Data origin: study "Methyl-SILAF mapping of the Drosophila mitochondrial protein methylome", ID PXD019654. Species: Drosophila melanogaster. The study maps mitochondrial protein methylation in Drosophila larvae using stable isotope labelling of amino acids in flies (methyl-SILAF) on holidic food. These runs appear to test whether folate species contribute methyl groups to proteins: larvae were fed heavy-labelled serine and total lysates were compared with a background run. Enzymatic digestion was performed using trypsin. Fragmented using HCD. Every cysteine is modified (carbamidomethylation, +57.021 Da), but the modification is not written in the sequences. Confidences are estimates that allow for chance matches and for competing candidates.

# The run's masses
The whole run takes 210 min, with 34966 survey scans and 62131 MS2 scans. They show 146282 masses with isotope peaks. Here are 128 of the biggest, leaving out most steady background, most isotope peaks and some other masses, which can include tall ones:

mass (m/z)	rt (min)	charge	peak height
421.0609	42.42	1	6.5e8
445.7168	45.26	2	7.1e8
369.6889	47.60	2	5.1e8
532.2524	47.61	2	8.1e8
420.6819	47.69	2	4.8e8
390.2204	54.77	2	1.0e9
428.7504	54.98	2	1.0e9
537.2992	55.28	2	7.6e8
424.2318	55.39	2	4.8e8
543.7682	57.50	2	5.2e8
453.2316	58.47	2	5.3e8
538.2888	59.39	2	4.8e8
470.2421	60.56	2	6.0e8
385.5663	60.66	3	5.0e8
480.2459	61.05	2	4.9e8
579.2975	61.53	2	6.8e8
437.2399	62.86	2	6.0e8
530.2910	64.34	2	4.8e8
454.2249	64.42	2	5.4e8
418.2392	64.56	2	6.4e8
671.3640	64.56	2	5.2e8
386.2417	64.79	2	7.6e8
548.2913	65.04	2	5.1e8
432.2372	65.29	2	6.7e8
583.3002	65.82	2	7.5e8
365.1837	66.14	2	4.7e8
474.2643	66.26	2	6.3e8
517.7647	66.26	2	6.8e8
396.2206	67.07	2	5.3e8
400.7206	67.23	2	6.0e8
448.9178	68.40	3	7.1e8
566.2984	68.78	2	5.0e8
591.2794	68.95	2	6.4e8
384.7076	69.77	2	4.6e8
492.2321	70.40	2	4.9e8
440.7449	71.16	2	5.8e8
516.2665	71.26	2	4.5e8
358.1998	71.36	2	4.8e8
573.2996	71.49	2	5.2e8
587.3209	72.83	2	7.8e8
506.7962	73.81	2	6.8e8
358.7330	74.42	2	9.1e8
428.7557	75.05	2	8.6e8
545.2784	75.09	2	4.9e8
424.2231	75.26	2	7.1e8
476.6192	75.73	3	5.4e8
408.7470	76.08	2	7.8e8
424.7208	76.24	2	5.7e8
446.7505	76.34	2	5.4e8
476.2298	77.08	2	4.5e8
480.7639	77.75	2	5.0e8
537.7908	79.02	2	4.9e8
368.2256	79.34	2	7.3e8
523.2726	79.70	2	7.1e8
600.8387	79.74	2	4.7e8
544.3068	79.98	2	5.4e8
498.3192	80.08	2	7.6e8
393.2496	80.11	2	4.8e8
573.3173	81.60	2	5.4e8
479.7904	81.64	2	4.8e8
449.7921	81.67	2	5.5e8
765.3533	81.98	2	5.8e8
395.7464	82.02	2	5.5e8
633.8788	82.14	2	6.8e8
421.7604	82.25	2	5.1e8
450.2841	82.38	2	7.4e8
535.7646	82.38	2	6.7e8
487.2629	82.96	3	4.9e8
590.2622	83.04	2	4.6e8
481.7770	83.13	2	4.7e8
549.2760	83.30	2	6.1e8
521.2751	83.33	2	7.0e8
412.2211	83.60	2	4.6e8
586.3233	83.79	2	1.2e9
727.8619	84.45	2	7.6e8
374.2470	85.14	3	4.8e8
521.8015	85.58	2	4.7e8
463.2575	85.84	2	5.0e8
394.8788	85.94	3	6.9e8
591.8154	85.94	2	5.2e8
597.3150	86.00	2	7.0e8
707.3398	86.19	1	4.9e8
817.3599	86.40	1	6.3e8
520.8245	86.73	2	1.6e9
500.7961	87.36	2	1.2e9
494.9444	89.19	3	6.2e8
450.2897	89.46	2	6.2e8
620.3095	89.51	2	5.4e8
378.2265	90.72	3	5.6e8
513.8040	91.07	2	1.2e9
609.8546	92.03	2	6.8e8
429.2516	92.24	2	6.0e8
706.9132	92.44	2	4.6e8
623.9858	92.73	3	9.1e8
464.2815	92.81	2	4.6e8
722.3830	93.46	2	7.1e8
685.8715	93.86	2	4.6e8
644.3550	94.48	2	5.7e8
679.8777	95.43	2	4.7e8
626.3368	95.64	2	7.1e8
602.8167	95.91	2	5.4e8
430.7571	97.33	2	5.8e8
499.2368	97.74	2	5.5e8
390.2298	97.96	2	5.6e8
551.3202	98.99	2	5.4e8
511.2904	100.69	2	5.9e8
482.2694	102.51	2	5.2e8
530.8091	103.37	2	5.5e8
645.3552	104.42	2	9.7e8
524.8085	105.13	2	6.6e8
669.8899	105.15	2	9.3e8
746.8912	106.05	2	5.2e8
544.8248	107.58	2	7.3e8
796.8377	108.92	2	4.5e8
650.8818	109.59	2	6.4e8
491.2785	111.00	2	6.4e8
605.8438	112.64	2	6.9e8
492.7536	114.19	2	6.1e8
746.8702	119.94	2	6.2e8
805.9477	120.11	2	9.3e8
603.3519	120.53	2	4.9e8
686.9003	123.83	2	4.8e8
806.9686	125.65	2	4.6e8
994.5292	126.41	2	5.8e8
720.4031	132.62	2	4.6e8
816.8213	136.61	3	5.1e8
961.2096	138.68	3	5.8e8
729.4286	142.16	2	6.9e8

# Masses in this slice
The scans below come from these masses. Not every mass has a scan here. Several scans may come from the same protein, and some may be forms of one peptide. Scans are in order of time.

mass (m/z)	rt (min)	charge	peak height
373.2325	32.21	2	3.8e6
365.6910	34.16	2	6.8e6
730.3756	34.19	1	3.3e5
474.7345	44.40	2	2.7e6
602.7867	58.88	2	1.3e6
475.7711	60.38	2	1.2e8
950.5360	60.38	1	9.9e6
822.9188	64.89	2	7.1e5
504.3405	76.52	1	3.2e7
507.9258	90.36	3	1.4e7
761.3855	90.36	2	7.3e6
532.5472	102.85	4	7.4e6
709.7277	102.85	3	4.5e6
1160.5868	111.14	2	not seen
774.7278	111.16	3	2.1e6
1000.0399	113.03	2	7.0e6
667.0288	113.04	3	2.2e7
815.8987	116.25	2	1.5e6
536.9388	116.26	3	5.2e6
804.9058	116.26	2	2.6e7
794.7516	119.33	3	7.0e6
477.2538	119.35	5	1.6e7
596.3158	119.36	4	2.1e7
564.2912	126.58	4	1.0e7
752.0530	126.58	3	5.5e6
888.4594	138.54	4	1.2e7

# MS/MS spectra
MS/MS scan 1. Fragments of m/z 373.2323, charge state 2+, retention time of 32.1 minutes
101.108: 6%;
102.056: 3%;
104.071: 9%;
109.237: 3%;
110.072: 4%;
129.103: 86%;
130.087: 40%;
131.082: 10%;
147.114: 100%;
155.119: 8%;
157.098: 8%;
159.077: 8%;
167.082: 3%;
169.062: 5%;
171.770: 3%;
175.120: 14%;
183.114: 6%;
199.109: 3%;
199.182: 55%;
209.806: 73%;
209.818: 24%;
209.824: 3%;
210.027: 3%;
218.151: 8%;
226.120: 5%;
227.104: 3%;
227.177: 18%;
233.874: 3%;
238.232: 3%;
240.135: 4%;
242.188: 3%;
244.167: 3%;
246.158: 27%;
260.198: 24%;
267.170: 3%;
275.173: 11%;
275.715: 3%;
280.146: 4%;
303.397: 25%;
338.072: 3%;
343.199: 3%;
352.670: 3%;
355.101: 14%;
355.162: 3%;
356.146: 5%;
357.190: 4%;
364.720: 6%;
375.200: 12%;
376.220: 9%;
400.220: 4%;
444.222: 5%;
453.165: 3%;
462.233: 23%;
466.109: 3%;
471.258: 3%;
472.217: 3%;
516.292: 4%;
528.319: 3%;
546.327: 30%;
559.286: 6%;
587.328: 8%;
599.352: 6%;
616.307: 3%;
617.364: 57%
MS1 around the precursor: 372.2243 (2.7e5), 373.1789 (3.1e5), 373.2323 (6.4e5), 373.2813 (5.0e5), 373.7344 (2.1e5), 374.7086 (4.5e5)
Explained peaks: 147.11 is y(1)+, 218.15 is y(2)+, 275.17 is y(3)+, 376.22 is y(4)+, 546.33 is y(6)+, 617.36 is y(7)+, 528.32 is b(6)+, 599.35 is b(7)+, 129.10 is y(1)-H2O+, 130.09 is y(1)-NH3+, 183.11 is b(2)-NH3+, 240.14 is b(3)-NH3+, 101.11 is a(1)+, 364.72 is precursor-NH3++, 343.20 is int(AGLT)
Leading candidate: KAGLTGAK (confident, 99%)
Source protein: Serine hydroxymethyltransferase (Shmt, Q9W457)

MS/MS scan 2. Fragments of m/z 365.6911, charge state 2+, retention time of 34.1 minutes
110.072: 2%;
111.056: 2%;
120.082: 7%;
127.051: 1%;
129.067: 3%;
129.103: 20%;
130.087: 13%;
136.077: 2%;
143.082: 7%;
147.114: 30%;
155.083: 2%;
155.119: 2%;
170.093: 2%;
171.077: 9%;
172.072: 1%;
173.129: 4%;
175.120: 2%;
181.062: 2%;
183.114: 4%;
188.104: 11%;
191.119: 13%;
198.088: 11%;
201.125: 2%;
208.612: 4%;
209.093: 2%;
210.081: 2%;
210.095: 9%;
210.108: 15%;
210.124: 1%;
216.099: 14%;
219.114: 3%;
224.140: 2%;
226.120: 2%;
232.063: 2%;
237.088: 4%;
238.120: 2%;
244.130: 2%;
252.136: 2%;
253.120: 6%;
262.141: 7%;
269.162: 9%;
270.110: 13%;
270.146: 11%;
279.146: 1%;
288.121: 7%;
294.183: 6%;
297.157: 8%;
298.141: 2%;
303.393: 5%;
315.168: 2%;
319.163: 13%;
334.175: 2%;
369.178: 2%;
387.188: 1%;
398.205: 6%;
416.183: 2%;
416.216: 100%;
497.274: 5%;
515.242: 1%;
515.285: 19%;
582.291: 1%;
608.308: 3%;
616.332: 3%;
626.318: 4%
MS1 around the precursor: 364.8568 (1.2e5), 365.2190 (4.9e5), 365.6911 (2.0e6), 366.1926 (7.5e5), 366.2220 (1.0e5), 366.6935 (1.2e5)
Explained peaks: 147.11 is y(1)+, 262.14 is y(2)+, 319.16 is y(3)+, 416.22 is y(4)+, 208.61 is y(4)++, 515.29 is y(5)+, 616.33 is y(6)+, 216.10 is b(2)+, 315.17 is b(3)+, 129.10 is y(1)-H2O+, 130.09 is y(1)-NH3+, 244.13 is y(2)-H2O+, 398.21 is y(4)-H2O+, 497.27 is y(5)-H2O+, 198.09 is b(2)-H2O+, 297.16 is b(3)-H2O+, 298.14 is b(3)-NH3+, 188.10 is a(2)+, 155.08 is int(PG), 173.13 is int(TV-CO), 183.11 is int(TV-H2O), 201.13 is int(TV), 270.11 is int(PGD), 369.18 is int(VPGD)
Leading candidate: NTVPGDK (confident, 99%)
Source protein: Serine hydroxymethyltransferase (Shmt, Q9W457)

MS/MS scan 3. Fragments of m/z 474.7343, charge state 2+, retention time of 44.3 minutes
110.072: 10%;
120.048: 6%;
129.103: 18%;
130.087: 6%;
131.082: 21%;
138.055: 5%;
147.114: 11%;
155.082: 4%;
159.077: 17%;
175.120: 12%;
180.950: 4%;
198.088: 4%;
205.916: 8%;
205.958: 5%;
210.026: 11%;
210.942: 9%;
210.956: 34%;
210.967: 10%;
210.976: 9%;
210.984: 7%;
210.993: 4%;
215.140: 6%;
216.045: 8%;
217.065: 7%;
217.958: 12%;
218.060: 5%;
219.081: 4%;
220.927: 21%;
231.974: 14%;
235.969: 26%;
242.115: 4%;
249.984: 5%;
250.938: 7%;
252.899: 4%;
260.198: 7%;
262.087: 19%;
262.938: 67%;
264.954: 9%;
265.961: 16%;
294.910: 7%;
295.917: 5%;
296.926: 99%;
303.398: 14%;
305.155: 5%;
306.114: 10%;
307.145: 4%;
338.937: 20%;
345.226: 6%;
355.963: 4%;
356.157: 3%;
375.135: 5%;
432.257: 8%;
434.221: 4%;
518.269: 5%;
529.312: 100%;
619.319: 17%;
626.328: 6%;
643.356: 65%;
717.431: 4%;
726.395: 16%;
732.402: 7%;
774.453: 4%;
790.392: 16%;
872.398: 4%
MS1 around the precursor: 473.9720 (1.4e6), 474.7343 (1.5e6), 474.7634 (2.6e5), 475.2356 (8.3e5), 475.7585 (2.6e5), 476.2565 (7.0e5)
Explained peaks: 175.12 is y(1)+, 345.23 is y(3)+, 432.26 is y(4)+, 529.31 is y(5)+, 643.36 is y(6)+, 790.39 is y(7)+, 159.08 is b(2)+, 306.11 is b(3)+, 626.33 is y(6)-NH3+, 726.40 is y(7)-CH4SO+, 242.12 is b(3)-CH4SO+, 356.16 is b(4)-CH4SO+, 131.08 is a(2)+
Leading candidate: SAM(+15.99)NPSGIR (confident, 99%)
Source protein: Serine hydroxymethyltransferase (Shmt, Q9W457)

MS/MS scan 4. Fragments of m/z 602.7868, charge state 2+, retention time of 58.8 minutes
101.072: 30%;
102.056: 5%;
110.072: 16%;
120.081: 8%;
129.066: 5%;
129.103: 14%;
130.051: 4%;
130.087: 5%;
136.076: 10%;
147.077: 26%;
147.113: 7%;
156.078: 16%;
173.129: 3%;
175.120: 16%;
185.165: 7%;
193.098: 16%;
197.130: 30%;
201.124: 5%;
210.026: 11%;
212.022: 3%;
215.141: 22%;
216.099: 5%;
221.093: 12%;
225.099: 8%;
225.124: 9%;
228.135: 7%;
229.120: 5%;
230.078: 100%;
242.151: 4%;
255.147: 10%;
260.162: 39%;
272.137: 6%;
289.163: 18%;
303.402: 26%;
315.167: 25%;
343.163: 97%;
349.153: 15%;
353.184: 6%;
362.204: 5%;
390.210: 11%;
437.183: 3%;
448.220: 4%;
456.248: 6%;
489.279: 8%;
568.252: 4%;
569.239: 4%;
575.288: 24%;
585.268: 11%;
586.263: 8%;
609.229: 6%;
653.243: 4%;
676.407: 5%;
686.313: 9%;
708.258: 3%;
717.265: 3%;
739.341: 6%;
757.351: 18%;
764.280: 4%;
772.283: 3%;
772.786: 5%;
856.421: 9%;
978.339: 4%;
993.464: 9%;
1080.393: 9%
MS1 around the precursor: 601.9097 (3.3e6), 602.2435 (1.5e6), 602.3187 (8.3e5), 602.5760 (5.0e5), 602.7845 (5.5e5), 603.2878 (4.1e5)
Explained peaks: 156.08 is y(1)+, 255.15 is y(2)+, 585.27 is y(6)+, 686.31 is y(7)+, 757.35 is y(8)+, 856.42 is y(9)+, 221.09 is b(2)+, 349.15 is b(3)+, 448.22 is b(4)+, 739.34 is y(8)-H2O+, 193.10 is a(2)+, 101.07 is immonium Q, 110.07 is immonium H, 136.08 is immonium Y
Leading candidate: GYQVATGGTDVH (confident, 99%)
Source protein: Serine hydroxymethyltransferase (Shmt, Q9W457)

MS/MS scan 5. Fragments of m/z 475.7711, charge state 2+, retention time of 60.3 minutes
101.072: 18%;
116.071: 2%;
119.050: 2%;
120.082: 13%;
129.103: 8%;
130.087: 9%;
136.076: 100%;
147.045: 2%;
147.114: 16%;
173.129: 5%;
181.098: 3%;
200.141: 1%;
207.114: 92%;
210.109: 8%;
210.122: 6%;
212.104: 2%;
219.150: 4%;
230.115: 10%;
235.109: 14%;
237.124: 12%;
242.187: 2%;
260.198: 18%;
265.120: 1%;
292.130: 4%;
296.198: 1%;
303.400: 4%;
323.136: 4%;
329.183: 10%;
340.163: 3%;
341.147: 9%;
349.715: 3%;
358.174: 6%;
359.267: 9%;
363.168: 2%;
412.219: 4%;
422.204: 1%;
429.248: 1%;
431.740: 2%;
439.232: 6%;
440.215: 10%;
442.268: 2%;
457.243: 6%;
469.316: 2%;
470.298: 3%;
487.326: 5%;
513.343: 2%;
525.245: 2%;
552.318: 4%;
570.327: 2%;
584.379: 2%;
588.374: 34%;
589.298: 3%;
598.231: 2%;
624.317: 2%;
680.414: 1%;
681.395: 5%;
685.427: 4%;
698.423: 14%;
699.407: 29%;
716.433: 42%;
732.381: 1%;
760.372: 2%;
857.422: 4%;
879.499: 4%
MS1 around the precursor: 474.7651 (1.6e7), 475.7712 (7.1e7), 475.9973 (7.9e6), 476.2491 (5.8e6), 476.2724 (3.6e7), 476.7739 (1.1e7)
Explained peaks: 147.11 is y(1)+, 260.20 is y(2)+, 359.27 is y(3)+, 487.33 is y(4)+, 588.37 is y(5)+, 716.43 is y(6)+, 879.50 is y(7)+, 235.11 is b(2)+, 363.17 is b(3)+, 129.10 is y(1)-H2O+, 130.09 is y(1)-NH3+, 242.19 is y(2)-H2O+, 469.32 is y(4)-H2O+, 470.30 is y(4)-NH3+, 698.42 is y(6)-H2O+, 699.41 is y(6)-NH3+, 349.72 is y(6)-H2O++, 431.74 is y(7)-NH3++, 207.11 is a(2)+, 212.10 is int(QT-H2O), 230.12 is int(QT), 292.13 is int(YQ), 329.18 is int(TQV), 340.16 is int(QTQ-H2O), 358.17 is int(QTQ), 442.27 is int(TQVL), 457.24 is int(QTQV), 101.07 is immonium Q, 136.08 is immonium Y
Leading candidate: AYQTQVLK (confident, 99%)
Source protein: Serine hydroxymethyltransferase (Shmt, Q9W457)

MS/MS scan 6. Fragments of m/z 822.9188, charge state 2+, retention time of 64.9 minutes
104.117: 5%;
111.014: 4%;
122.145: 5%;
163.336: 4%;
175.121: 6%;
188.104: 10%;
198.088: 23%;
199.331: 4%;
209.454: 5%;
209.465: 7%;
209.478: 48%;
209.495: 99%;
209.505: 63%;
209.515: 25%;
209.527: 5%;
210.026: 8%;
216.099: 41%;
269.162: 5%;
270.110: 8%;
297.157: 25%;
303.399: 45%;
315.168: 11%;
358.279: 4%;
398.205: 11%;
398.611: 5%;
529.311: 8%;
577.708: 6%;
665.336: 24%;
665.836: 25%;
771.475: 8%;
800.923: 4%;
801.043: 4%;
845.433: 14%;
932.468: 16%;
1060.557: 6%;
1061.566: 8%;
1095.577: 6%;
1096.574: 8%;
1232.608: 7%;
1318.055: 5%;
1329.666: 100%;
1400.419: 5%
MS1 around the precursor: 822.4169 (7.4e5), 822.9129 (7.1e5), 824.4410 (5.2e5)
Explained peaks: 175.12 is y(1)+, 529.31 is y(5)+, 845.43 is y(8)+, 932.47 is y(9)+, 1060.56 is y(10)+, 1232.61 is y(12)+, 1329.67 is y(13)+, 665.34 is y(13)++, 216.10 is b(2)+, 315.17 is b(3)+, 198.09 is b(2)-H2O+, 297.16 is b(3)-H2O+, 188.10 is a(2)+, 270.11 is int(PGD), 398.21 is int(PGDK), 665.84 is y(13)++ isotope, 1061.57 is y(10)+ isotope
Leading candidate: NTVPGDKSAMNPSGIR selected as M+1 (confident, 99%)
Source protein: Serine hydroxymethyltransferase (Shmt, Q9W457)

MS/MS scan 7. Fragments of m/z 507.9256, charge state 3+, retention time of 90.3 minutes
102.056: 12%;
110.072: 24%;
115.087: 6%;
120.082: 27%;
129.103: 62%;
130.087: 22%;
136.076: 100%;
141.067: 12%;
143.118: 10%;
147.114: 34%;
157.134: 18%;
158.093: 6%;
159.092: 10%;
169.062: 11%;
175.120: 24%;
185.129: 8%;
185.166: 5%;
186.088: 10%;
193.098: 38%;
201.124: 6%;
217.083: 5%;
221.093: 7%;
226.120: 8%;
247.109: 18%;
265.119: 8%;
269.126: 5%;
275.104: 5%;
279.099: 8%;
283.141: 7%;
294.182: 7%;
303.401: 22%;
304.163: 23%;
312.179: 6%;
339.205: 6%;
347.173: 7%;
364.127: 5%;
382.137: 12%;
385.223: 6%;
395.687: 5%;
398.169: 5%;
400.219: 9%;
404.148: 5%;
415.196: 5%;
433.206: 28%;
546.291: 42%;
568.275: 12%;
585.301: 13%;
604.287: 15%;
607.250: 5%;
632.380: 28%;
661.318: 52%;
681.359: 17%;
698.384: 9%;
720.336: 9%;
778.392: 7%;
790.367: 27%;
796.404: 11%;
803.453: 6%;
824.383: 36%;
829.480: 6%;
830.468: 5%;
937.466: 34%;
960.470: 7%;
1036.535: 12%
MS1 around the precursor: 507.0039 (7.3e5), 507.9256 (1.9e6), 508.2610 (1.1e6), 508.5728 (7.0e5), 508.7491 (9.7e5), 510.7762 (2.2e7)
Explained peaks: 175.12 is y(1)+, 304.16 is y(2)+, 433.21 is y(3)+, 546.29 is y(4)+, 661.32 is y(5)+, 824.38 is y(6)+, 937.47 is y(7)+, 1036.54 is y(8)+, 186.09 is b(2)+, 585.30 is b(6)+, 698.38 is b(7)+, 415.20 is y(3)-H2O+, 169.06 is b(2)-NH3+, 568.28 is b(6)-NH3+, 681.36 is b(7)-NH3+, 158.09 is a(2)+, 279.10 is int(YD), 400.22 is int(GDKV), 102.06 is immonium E, 136.08 is immonium Y
Leading candidate: ANGDKVLYDLEER (confident, 99%)
Source protein: Serine hydroxymethyltransferase (Shmt, Q9W457)

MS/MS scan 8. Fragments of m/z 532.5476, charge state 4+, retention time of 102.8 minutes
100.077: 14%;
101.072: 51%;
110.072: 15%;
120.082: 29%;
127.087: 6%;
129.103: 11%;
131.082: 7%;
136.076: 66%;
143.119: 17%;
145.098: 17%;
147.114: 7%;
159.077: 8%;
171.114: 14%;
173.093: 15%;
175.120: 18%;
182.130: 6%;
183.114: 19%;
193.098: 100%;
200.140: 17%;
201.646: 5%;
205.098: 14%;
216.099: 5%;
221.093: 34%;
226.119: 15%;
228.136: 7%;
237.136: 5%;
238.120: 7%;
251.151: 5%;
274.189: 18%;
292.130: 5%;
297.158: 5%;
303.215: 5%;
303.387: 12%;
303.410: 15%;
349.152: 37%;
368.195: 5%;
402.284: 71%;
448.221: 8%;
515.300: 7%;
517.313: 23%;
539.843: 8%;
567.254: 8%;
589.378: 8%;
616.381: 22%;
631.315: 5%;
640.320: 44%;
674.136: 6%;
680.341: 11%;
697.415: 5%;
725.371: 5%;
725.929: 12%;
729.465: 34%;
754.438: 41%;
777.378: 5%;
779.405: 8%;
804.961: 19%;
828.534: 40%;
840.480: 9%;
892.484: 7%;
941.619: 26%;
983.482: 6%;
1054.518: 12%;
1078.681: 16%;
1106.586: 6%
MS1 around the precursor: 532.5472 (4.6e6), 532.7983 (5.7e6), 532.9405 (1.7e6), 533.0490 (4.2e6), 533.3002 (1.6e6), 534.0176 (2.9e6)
Compared with scan 4, the neutral mass is about 922.60 Da heavier. Shared peaks include scan 4's b(2)+, b(3)+ and b(4)+. Shifted by that mass: scan 4's y(1)+ to 1078.68 (y(9)+ here).
Explained peaks: 147.11 is y(1)+, 303.22 is y(2)+, 402.28 is y(3)+, 201.65 is y(3)++, 517.31 is y(4)+, 616.38 is y(5)+, 729.47 is y(6)+, 828.53 is y(7)+, 941.62 is y(8)+, 1078.68 is y(9)+, 539.84 is y(9)++, 589.38 is y(10)++, 697.42 is y(12)++, 725.93 is y(13)++, 754.44 is y(14)++, 804.96 is y(15)++, 840.48 is y(16)++, 221.09 is b(2)+, 349.15 is b(3)+, 448.22 is b(4)+, 129.10 is y(1)-H2O+, 193.10 is a(2)+, 131.08 is int(TG-CO), 143.12 is int(VA-CO), 145.10 is int(AT-CO), 159.08 is int(TG), 171.11 is int(VA), 173.09 is int(AT), 200.14 is int(QV-CO), 216.10 is int(TGG), 228.14 is int(QV), 237.14 is int(VH), 251.15 is int(HL), 292.13 is int(YQ), 101.07 is immonium Q, 110.07 is immonium H, 136.08 is immonium Y
Leading candidate: GYQVATGGTDVHLVLVDVRK (confident, 99%)
Source protein: Serine hydroxymethyltransferase (Shmt, Q9W457)

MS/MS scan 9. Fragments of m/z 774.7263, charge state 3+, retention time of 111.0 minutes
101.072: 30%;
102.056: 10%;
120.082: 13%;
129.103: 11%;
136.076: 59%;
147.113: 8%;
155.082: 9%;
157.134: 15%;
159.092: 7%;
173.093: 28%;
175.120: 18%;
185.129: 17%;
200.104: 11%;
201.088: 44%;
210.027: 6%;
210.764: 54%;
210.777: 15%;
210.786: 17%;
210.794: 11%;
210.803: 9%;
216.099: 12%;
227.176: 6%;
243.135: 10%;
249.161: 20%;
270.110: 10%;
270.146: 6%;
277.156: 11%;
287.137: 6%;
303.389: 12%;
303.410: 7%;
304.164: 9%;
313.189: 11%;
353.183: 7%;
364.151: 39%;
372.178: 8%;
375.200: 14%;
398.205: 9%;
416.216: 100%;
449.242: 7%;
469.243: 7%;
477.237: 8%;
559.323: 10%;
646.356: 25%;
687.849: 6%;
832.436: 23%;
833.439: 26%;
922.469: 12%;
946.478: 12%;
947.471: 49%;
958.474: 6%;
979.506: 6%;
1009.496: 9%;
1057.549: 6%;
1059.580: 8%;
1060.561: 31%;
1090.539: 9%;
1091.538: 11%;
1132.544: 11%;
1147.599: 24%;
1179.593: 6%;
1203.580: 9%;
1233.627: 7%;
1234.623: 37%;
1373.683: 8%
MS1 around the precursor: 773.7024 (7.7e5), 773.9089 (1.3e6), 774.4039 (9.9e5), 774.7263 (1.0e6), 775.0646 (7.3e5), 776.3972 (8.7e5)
Explained peaks: 147.11 is y(1)+, 416.22 is y(4)+, 1132.54 is y(10)+, 1203.58 is y(11)+, 1373.68 is y(13)+, 922.47 is y(17)++, 201.09 is b(2)+, 364.15 is b(3)+, 477.24 is b(4)+, 947.47 is b(8)+, 129.10 is y(1)-H2O+, 398.21 is y(4)-H2O+, 173.09 is a(2)+, 449.24 is a(4)+, 270.11 is int(PGD), 372.18 is int(LEE), 102.06 is immonium E, 136.08 is immonium Y
Leading candidate: AEYILEEVGIACNKNTVPGDK selected as M+2 (fairly confident, 90%)
Source protein: Serine hydroxymethyltransferase (Shmt, Q9W457)

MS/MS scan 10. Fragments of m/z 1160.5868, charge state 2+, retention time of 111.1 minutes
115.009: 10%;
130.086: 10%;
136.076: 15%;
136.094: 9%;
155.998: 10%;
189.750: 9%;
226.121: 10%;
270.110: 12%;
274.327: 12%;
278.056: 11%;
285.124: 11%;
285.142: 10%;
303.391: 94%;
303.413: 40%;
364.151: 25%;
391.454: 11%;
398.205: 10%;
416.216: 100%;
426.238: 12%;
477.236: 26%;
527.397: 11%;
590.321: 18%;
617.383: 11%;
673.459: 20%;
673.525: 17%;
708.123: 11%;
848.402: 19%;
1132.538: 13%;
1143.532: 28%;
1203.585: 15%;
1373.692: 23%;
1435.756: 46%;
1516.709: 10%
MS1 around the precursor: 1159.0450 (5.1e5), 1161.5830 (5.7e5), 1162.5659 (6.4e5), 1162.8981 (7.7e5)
Explained peaks: 416.22 is y(4)+, 1132.54 is y(10)+, 1203.59 is y(11)+, 1373.69 is y(13)+, 364.15 is b(3)+, 477.24 is b(4)+, 590.32 is b(5)+, 848.40 is b(7)+, 130.09 is y(1)-NH3+, 398.21 is y(4)-H2O+, 270.11 is int(PGD), 136.08 is immonium Y
Leading candidate: AEYILEEVGIACNKNTVPGDK (fairly confident, 90%)
Source protein: Serine hydroxymethyltransferase (Shmt, Q9W457)

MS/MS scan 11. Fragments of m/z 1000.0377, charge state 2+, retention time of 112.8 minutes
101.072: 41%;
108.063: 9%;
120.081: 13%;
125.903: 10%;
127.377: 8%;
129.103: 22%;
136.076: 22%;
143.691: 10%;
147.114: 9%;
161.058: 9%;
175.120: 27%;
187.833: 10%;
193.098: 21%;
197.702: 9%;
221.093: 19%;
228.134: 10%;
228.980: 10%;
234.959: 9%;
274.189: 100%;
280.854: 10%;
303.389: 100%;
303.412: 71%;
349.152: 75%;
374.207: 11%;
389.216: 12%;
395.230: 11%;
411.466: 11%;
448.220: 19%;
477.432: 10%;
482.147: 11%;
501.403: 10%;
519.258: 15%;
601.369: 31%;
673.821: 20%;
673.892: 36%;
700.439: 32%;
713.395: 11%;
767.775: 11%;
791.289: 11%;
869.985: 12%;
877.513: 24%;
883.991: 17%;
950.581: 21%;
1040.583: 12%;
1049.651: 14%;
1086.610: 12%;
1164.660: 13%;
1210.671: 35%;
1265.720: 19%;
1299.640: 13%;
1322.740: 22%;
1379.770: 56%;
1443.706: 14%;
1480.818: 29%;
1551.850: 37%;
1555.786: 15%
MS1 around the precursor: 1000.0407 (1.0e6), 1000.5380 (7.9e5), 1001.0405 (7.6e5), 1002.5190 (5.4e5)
Compared with scan 8, the neutral mass is about 128.10 Da lighter. Shared peaks include scan 8's b(2)+, b(3)+ and b(4)+. Moved by the same mass: that scan's y(2)+ to 175.12 (y(1)+ here), y(3)+ to 274.19 (y(2)+ here), y(4)+ to 389.22 (y(3)+ here), y(6)+ to 601.37 (y(5)+ here), y(7)+ to 700.44 (y(6)+ here).
Explained peaks: 175.12 is y(1)+, 274.19 is y(2)+, 389.22 is y(3)+, 601.37 is y(5)+, 700.44 is y(6)+, 950.58 is y(8)+, 1049.65 is y(9)+, 1265.72 is y(11)+, 1322.74 is y(12)+, 1379.77 is y(13)+, 1480.82 is y(14)+, 1551.85 is y(15)+, 221.09 is b(2)+, 349.15 is b(3)+, 448.22 is b(4)+, 519.26 is b(5)+, 1299.64 is b(13)+, 193.10 is a(2)+, 228.13 is int(QV), 101.07 is immonium Q, 136.08 is immonium Y
Leading candidate: GYQVATGGTDVHLVLVDVR (confident, 99%)
Source protein: Serine hydroxymethyltransferase (Shmt, Q9W457)

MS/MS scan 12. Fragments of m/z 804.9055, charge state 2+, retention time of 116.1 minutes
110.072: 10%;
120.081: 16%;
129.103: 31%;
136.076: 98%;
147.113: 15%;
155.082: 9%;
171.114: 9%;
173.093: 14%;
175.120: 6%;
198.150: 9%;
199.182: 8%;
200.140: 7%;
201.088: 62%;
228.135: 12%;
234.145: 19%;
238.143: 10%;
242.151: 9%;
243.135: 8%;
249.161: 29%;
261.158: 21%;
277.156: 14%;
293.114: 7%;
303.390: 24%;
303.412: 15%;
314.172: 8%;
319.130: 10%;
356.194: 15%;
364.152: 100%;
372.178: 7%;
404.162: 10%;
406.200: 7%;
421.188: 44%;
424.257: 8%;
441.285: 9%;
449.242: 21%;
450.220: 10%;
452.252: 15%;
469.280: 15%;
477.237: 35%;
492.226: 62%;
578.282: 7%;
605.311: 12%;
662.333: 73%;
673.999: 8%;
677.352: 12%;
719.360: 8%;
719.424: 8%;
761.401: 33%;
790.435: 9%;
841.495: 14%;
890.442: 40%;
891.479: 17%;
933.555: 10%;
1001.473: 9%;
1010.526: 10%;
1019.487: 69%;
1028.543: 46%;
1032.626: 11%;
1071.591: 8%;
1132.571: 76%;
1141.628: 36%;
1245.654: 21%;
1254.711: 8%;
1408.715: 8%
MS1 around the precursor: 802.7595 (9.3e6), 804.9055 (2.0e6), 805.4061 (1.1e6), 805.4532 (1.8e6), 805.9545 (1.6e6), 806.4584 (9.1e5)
Against scan 10, the neutral mass is about 711.36 Da lighter. Recurring here: that scan's b(3)+ and b(4)+. Moved by the same mass: that scan's y(11)+ to 492.23 (y(4)+ here), y(13)+ to 662.33 (y(6)+ here).
Explained peaks: 147.11 is y(1)+, 261.16 is y(2)+, 421.19 is y(3)+, 492.23 is y(4)+, 605.31 is y(5)+, 662.33 is y(6)+, 761.40 is y(7)+, 890.44 is y(8)+, 1019.49 is y(9)+, 1132.57 is y(10)+, 1245.65 is y(11)+, 1408.72 is y(12)+, 201.09 is b(2)+, 364.15 is b(3)+, 477.24 is b(4)+, 719.36 is b(6)+, 129.10 is y(1)-H2O+, 404.16 is y(3)-NH3+, 1001.47 is y(9)-H2O+, 173.09 is a(2)+, 449.24 is a(4)+, 171.11 is int(GI), 243.14 is int(LE), 249.16 is int(YI-CO), 277.16 is int(YI), 293.11 is int(EY), 372.18 is int(LEE), 406.20 is int(EYI), 136.08 is immonium Y
Leading candidate: AEYILEEVGIACNK (confident, 99%)
Source protein: Serine hydroxymethyltransferase (Shmt, Q9W457)
Another precursor seems to contribute: AGINILHTLVQSESK/2 at m/z 805.45, with 234.15 is y(2)+, 242.15 is b(3)+, 356.19 is b(4)+, 450.22 is y(4)+, 469.28 is b(5)+, 578.28 is y(5)+, 677.35 is y(6)+, 719.42 is b(7)+, 790.44 is y(7)+, 891.48 is y(8)+, 933.56 is b(9)+, 1028.54 is y(9)+, 1032.63 is b(10)+, 1141.63 is y(10)+, 1254.71 is y(11)+

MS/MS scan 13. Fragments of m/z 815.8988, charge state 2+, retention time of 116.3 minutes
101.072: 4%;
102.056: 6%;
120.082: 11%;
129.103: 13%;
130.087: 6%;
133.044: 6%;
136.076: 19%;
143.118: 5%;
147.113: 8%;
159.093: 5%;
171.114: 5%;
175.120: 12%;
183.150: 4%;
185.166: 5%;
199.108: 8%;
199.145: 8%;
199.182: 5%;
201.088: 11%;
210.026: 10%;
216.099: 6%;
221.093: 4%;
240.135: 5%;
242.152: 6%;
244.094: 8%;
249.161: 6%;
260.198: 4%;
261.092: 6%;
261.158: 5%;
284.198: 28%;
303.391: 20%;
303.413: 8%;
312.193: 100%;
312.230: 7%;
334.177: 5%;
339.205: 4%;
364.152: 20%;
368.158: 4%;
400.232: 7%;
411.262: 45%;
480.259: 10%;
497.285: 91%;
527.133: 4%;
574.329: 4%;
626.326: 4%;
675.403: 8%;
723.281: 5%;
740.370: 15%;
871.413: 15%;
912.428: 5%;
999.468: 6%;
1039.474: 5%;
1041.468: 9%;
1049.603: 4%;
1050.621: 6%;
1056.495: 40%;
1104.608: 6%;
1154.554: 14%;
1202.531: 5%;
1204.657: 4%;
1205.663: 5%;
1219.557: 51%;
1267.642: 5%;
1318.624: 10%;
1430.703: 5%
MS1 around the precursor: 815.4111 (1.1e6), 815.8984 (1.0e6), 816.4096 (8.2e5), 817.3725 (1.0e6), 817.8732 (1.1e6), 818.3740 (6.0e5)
Explained peaks: 147.11 is y(1)+, 261.16 is y(2)+, 912.43 is y(8)+, 1041.47 is y(9)+, 1154.55 is y(10)+, 1267.64 is y(11)+, 1430.70 is y(12)+, 201.09 is b(2)+, 364.15 is b(3)+, 129.10 is y(1)-H2O+, 130.09 is y(1)-NH3+, 102.06 is immonium E, 133.04 is immonium C(cam), 136.08 is immonium Y
Leading candidate: AEYILEEVGIACNK + a sodium ion in place of a proton (+21.982 Da) (site open) (tentative, 40%)
Source protein: Serine hydroxymethyltransferase (Shmt, Q9W457), if the peptide is right

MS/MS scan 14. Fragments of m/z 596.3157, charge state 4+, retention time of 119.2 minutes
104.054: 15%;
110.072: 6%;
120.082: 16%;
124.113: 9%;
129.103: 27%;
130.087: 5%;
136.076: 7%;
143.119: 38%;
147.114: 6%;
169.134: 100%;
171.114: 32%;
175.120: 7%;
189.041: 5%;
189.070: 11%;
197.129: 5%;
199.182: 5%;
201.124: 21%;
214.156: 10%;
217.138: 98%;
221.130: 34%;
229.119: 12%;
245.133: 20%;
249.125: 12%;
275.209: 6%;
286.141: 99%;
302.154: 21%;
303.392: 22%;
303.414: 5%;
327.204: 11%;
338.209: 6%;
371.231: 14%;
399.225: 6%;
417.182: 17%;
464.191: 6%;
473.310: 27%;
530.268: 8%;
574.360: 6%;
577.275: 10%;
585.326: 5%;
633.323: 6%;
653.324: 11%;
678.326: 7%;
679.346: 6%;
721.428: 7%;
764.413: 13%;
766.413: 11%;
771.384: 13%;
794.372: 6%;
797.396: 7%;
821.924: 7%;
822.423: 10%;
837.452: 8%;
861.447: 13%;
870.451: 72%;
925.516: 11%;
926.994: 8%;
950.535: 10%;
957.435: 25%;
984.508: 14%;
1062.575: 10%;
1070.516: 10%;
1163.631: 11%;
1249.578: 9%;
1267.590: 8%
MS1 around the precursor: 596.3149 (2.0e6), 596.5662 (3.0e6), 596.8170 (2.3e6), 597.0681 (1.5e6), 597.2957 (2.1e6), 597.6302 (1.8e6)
Explained peaks: 147.11 is y(1)+, 275.21 is y(2)+, 473.31 is y(4)+, 574.36 is y(5)+, 721.43 is y(6)+, 925.52 is y(8)+, 1062.58 is y(9)+, 1163.63 is y(10)+, 764.41 is y(14)++, 821.92 is y(15)++, 870.45 is y(16)++, 926.99 is y(17)++, 984.51 is y(18)++, 245.13 is b(2)+, 302.15 is b(3)+, 530.27 is b(5)+, 129.10 is y(1)-H2O+, 130.09 is y(1)-NH3+, 861.45 is y(16)-H2O++, 217.14 is a(2)+, 286.14 is int(GLD), 327.20 is int(PTK), 399.23 is int(GLDL), 417.18 is int(MGLD), 464.19 is int(PDGGH), 577.28 is int(PDGGHL), 104.05 is immonium M, 110.07 is immonium H, 120.08 is immonium F, 822.42 is y(15)++ isotope
Leading candidate: IMGLDLPDGGHLTHGFFTPTKK (confident, 99%)
Source protein: Serine hydroxymethyltransferase (Shmt, Q9W457)
Another precursor seems to contribute: TFVEDKIYDEFVER/3 at m/z 597.30, with 175.12 is y(1)+, 249.13 is b(2)+, 679.35 is y(5)+, 794.37 is y(6)+, 957.44 is y(7)+, 1070.52 is y(8)+

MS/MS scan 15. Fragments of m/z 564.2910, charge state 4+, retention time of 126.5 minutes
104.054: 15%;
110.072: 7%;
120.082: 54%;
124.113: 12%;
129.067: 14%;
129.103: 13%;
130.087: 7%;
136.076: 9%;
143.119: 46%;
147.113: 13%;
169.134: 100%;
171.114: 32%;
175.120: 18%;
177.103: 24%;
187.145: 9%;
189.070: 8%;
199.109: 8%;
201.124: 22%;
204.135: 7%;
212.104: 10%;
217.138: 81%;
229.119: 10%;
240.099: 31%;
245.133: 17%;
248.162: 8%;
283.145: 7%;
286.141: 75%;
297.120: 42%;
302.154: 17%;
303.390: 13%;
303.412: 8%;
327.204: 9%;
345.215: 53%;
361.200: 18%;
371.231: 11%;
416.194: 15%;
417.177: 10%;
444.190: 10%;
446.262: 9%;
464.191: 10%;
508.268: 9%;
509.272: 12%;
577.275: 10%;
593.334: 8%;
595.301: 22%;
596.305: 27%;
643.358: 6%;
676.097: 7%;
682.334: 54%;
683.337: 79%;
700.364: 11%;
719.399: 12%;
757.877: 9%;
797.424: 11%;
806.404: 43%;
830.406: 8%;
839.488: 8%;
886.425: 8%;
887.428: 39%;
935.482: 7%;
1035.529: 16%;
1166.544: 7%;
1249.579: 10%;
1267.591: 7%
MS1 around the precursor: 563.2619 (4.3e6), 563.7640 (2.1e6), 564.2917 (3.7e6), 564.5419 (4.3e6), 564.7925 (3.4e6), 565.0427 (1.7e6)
Relative to scan 14, the neutral mass is about 128.10 Da lighter. Shared peaks include that scan's b(2)+, b(3)+ and y(1)+. Moved by the same mass: that scan's y(4)+ to 345.22 (y(3)+ here), y(5)+ to 446.26 (y(4)+ here), y(6)+ to 593.33 (y(5)+ here), y(8)+ to 797.42 (y(7)+ here), y(10)+ to 1035.53 (y(9)+ here).
Explained peaks: 147.11 is y(1)+, 248.16 is y(2)+, 345.22 is y(3)+, 446.26 is y(4)+, 593.33 is y(5)+, 797.42 is y(7)+, 1035.53 is y(9)+, 700.36 is y(13)++, 806.40 is y(15)++, 245.13 is b(2)+, 302.15 is b(3)+, 643.36 is b(6)+, 757.88 is b(15)++, 129.10 is y(1)-H2O+, 130.09 is y(1)-NH3+, 327.20 is y(3)-H2O+, 217.14 is a(2)+, 286.14 is int(GLD), 464.19 is int(PDGGH), 577.28 is int(PDGGHL), 104.05 is immonium M, 110.07 is immonium H, 120.08 is immonium F
Leading candidate: IMGLDLPDGGHLTHGFFTPTK (confident, 99%)
Source protein: Serine hydroxymethyltransferase (Shmt, Q9W457)

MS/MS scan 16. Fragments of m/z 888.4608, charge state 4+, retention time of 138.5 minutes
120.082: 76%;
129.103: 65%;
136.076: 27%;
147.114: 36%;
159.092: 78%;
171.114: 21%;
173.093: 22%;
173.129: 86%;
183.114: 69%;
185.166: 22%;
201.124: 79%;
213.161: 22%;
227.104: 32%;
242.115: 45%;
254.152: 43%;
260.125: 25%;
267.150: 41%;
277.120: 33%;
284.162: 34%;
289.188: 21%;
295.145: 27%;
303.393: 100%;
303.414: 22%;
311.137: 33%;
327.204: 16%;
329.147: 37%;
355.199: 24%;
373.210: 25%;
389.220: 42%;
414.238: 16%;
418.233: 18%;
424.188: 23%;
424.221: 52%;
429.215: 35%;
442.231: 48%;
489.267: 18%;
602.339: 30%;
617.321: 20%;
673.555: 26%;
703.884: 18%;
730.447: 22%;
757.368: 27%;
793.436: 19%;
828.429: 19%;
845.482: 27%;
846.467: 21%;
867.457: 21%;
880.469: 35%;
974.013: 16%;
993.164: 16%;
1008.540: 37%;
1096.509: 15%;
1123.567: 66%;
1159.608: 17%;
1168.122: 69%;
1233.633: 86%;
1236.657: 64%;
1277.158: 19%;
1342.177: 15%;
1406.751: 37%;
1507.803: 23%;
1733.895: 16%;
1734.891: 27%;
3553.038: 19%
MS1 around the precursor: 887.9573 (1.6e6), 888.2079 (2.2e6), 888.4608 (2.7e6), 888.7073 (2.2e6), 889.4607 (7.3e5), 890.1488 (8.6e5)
Explained peaks: 147.11 is y(1)+, 289.19 is y(3)+, 418.23 is y(4)+, 489.27 is y(5)+, 730.45 is y(7)+, 845.48 is y(8)+, 1008.54 is y(9)+, 1123.57 is y(10)+, 1236.66 is y(11)+, 1406.75 is y(13)+, 703.88 is y(13)++, 1507.80 is y(14)+, 1733.90 is y(16)+, 974.01 is y(18)++, 1168.12 is y(21)++, 1233.63 is y(22)++, 1277.16 is y(23)++, 201.12 is b(2)+, 373.21 is b(4)+, 867.46 is b(8)+, 129.10 is y(1)-H2O+, 414.24 is y(8)-H2O++, 1159.61 is y(21)-NH3++, 183.11 is b(2)-H2O+, 254.15 is b(3)-H2O+, 355.20 is b(4)-H2O+, 442.23 is b(5)-H2O+, 173.13 is a(2)+, 171.11 is int(GI), 173.09 is int(AT), 227.10 is int(PE), 242.12 is int(SAT-H2O), 260.13 is int(SAT), 267.15 is int(FF-CO), 277.12 is int(FE), 295.15 is int(FF), 389.22 is int(PYK), 424.19 is int(FFE), 120.08 is immonium F, 136.08 is immonium Y, 1734.89 is y(16)+ isotope
Leading candidate: ISATSIFFESMPYKVNPETGIIDYDKLAEAAK selected as M+2 (confident, 99%)
Source protein: Serine hydroxymethyltransferase (Shmt, Q9W457)

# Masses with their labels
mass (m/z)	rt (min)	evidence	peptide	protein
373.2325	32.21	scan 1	KAGLTGAK	Shmt
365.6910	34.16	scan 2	NTVPGDK	Shmt
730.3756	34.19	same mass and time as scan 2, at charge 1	NTVPGDK	Shmt
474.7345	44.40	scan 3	SAM(+15.99)NPSGIR	Shmt
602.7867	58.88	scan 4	GYQVATGGTDVH	Shmt
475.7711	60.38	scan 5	AYQTQVLK	Shmt
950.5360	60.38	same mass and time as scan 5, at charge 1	AYQTQVLK	Shmt
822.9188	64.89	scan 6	NTVPGDKSAMNPSGIR selected as M+1	Shmt
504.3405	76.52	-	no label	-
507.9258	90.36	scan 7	ANGDKVLYDLEER	Shmt
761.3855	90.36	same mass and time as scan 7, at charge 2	ANGDKVLYDLEER	Shmt
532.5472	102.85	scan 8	GYQVATGGTDVHLVLVDVRK	Shmt
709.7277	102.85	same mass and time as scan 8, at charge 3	GYQVATGGTDVHLVLVDVRK	Shmt
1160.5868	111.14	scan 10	AEYILEEVGIACNKNTVPGDK	Shmt
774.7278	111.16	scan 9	AEYILEEVGIACNKNTVPGDK selected as M+2	Shmt
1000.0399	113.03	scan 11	GYQVATGGTDVHLVLVDVR	Shmt
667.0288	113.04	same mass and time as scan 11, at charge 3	GYQVATGGTDVHLVLVDVR	Shmt
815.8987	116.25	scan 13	AEYILEEVGIACNK with a sodium ion in place of a proton (+21.982 Da); the site is not settled (only a guess)	Shmt, if the peptide is right
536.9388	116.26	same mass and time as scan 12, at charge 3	AEYILEEVGIACNK	Shmt
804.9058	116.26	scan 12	AEYILEEVGIACNK	Shmt
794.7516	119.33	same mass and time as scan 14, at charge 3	IMGLDLPDGGHLTHGFFTPTKK	Shmt
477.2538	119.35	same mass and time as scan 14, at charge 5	IMGLDLPDGGHLTHGFFTPTKK	Shmt
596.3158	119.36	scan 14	IMGLDLPDGGHLTHGFFTPTKK	Shmt
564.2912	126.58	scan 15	IMGLDLPDGGHLTHGFFTPTK	Shmt
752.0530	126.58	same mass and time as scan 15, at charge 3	IMGLDLPDGGHLTHGFFTPTK	Shmt
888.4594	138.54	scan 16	ISATSIFFESMPYKVNPETGIIDYDKLAEAAK selected as M+2	Shmt

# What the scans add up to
- Scans 1, 2, 3, 4, 5, 6, 7, 8, 9, 10, 11, 12, 14, 15 and 16: 14 peptides of Serine hydroxymethyltransferase (Shmt, Q9W457). These scans cover residues 193-246, 333-345, 380-387 and 400-456 of its 537 residues. Scan 13 may belong here too.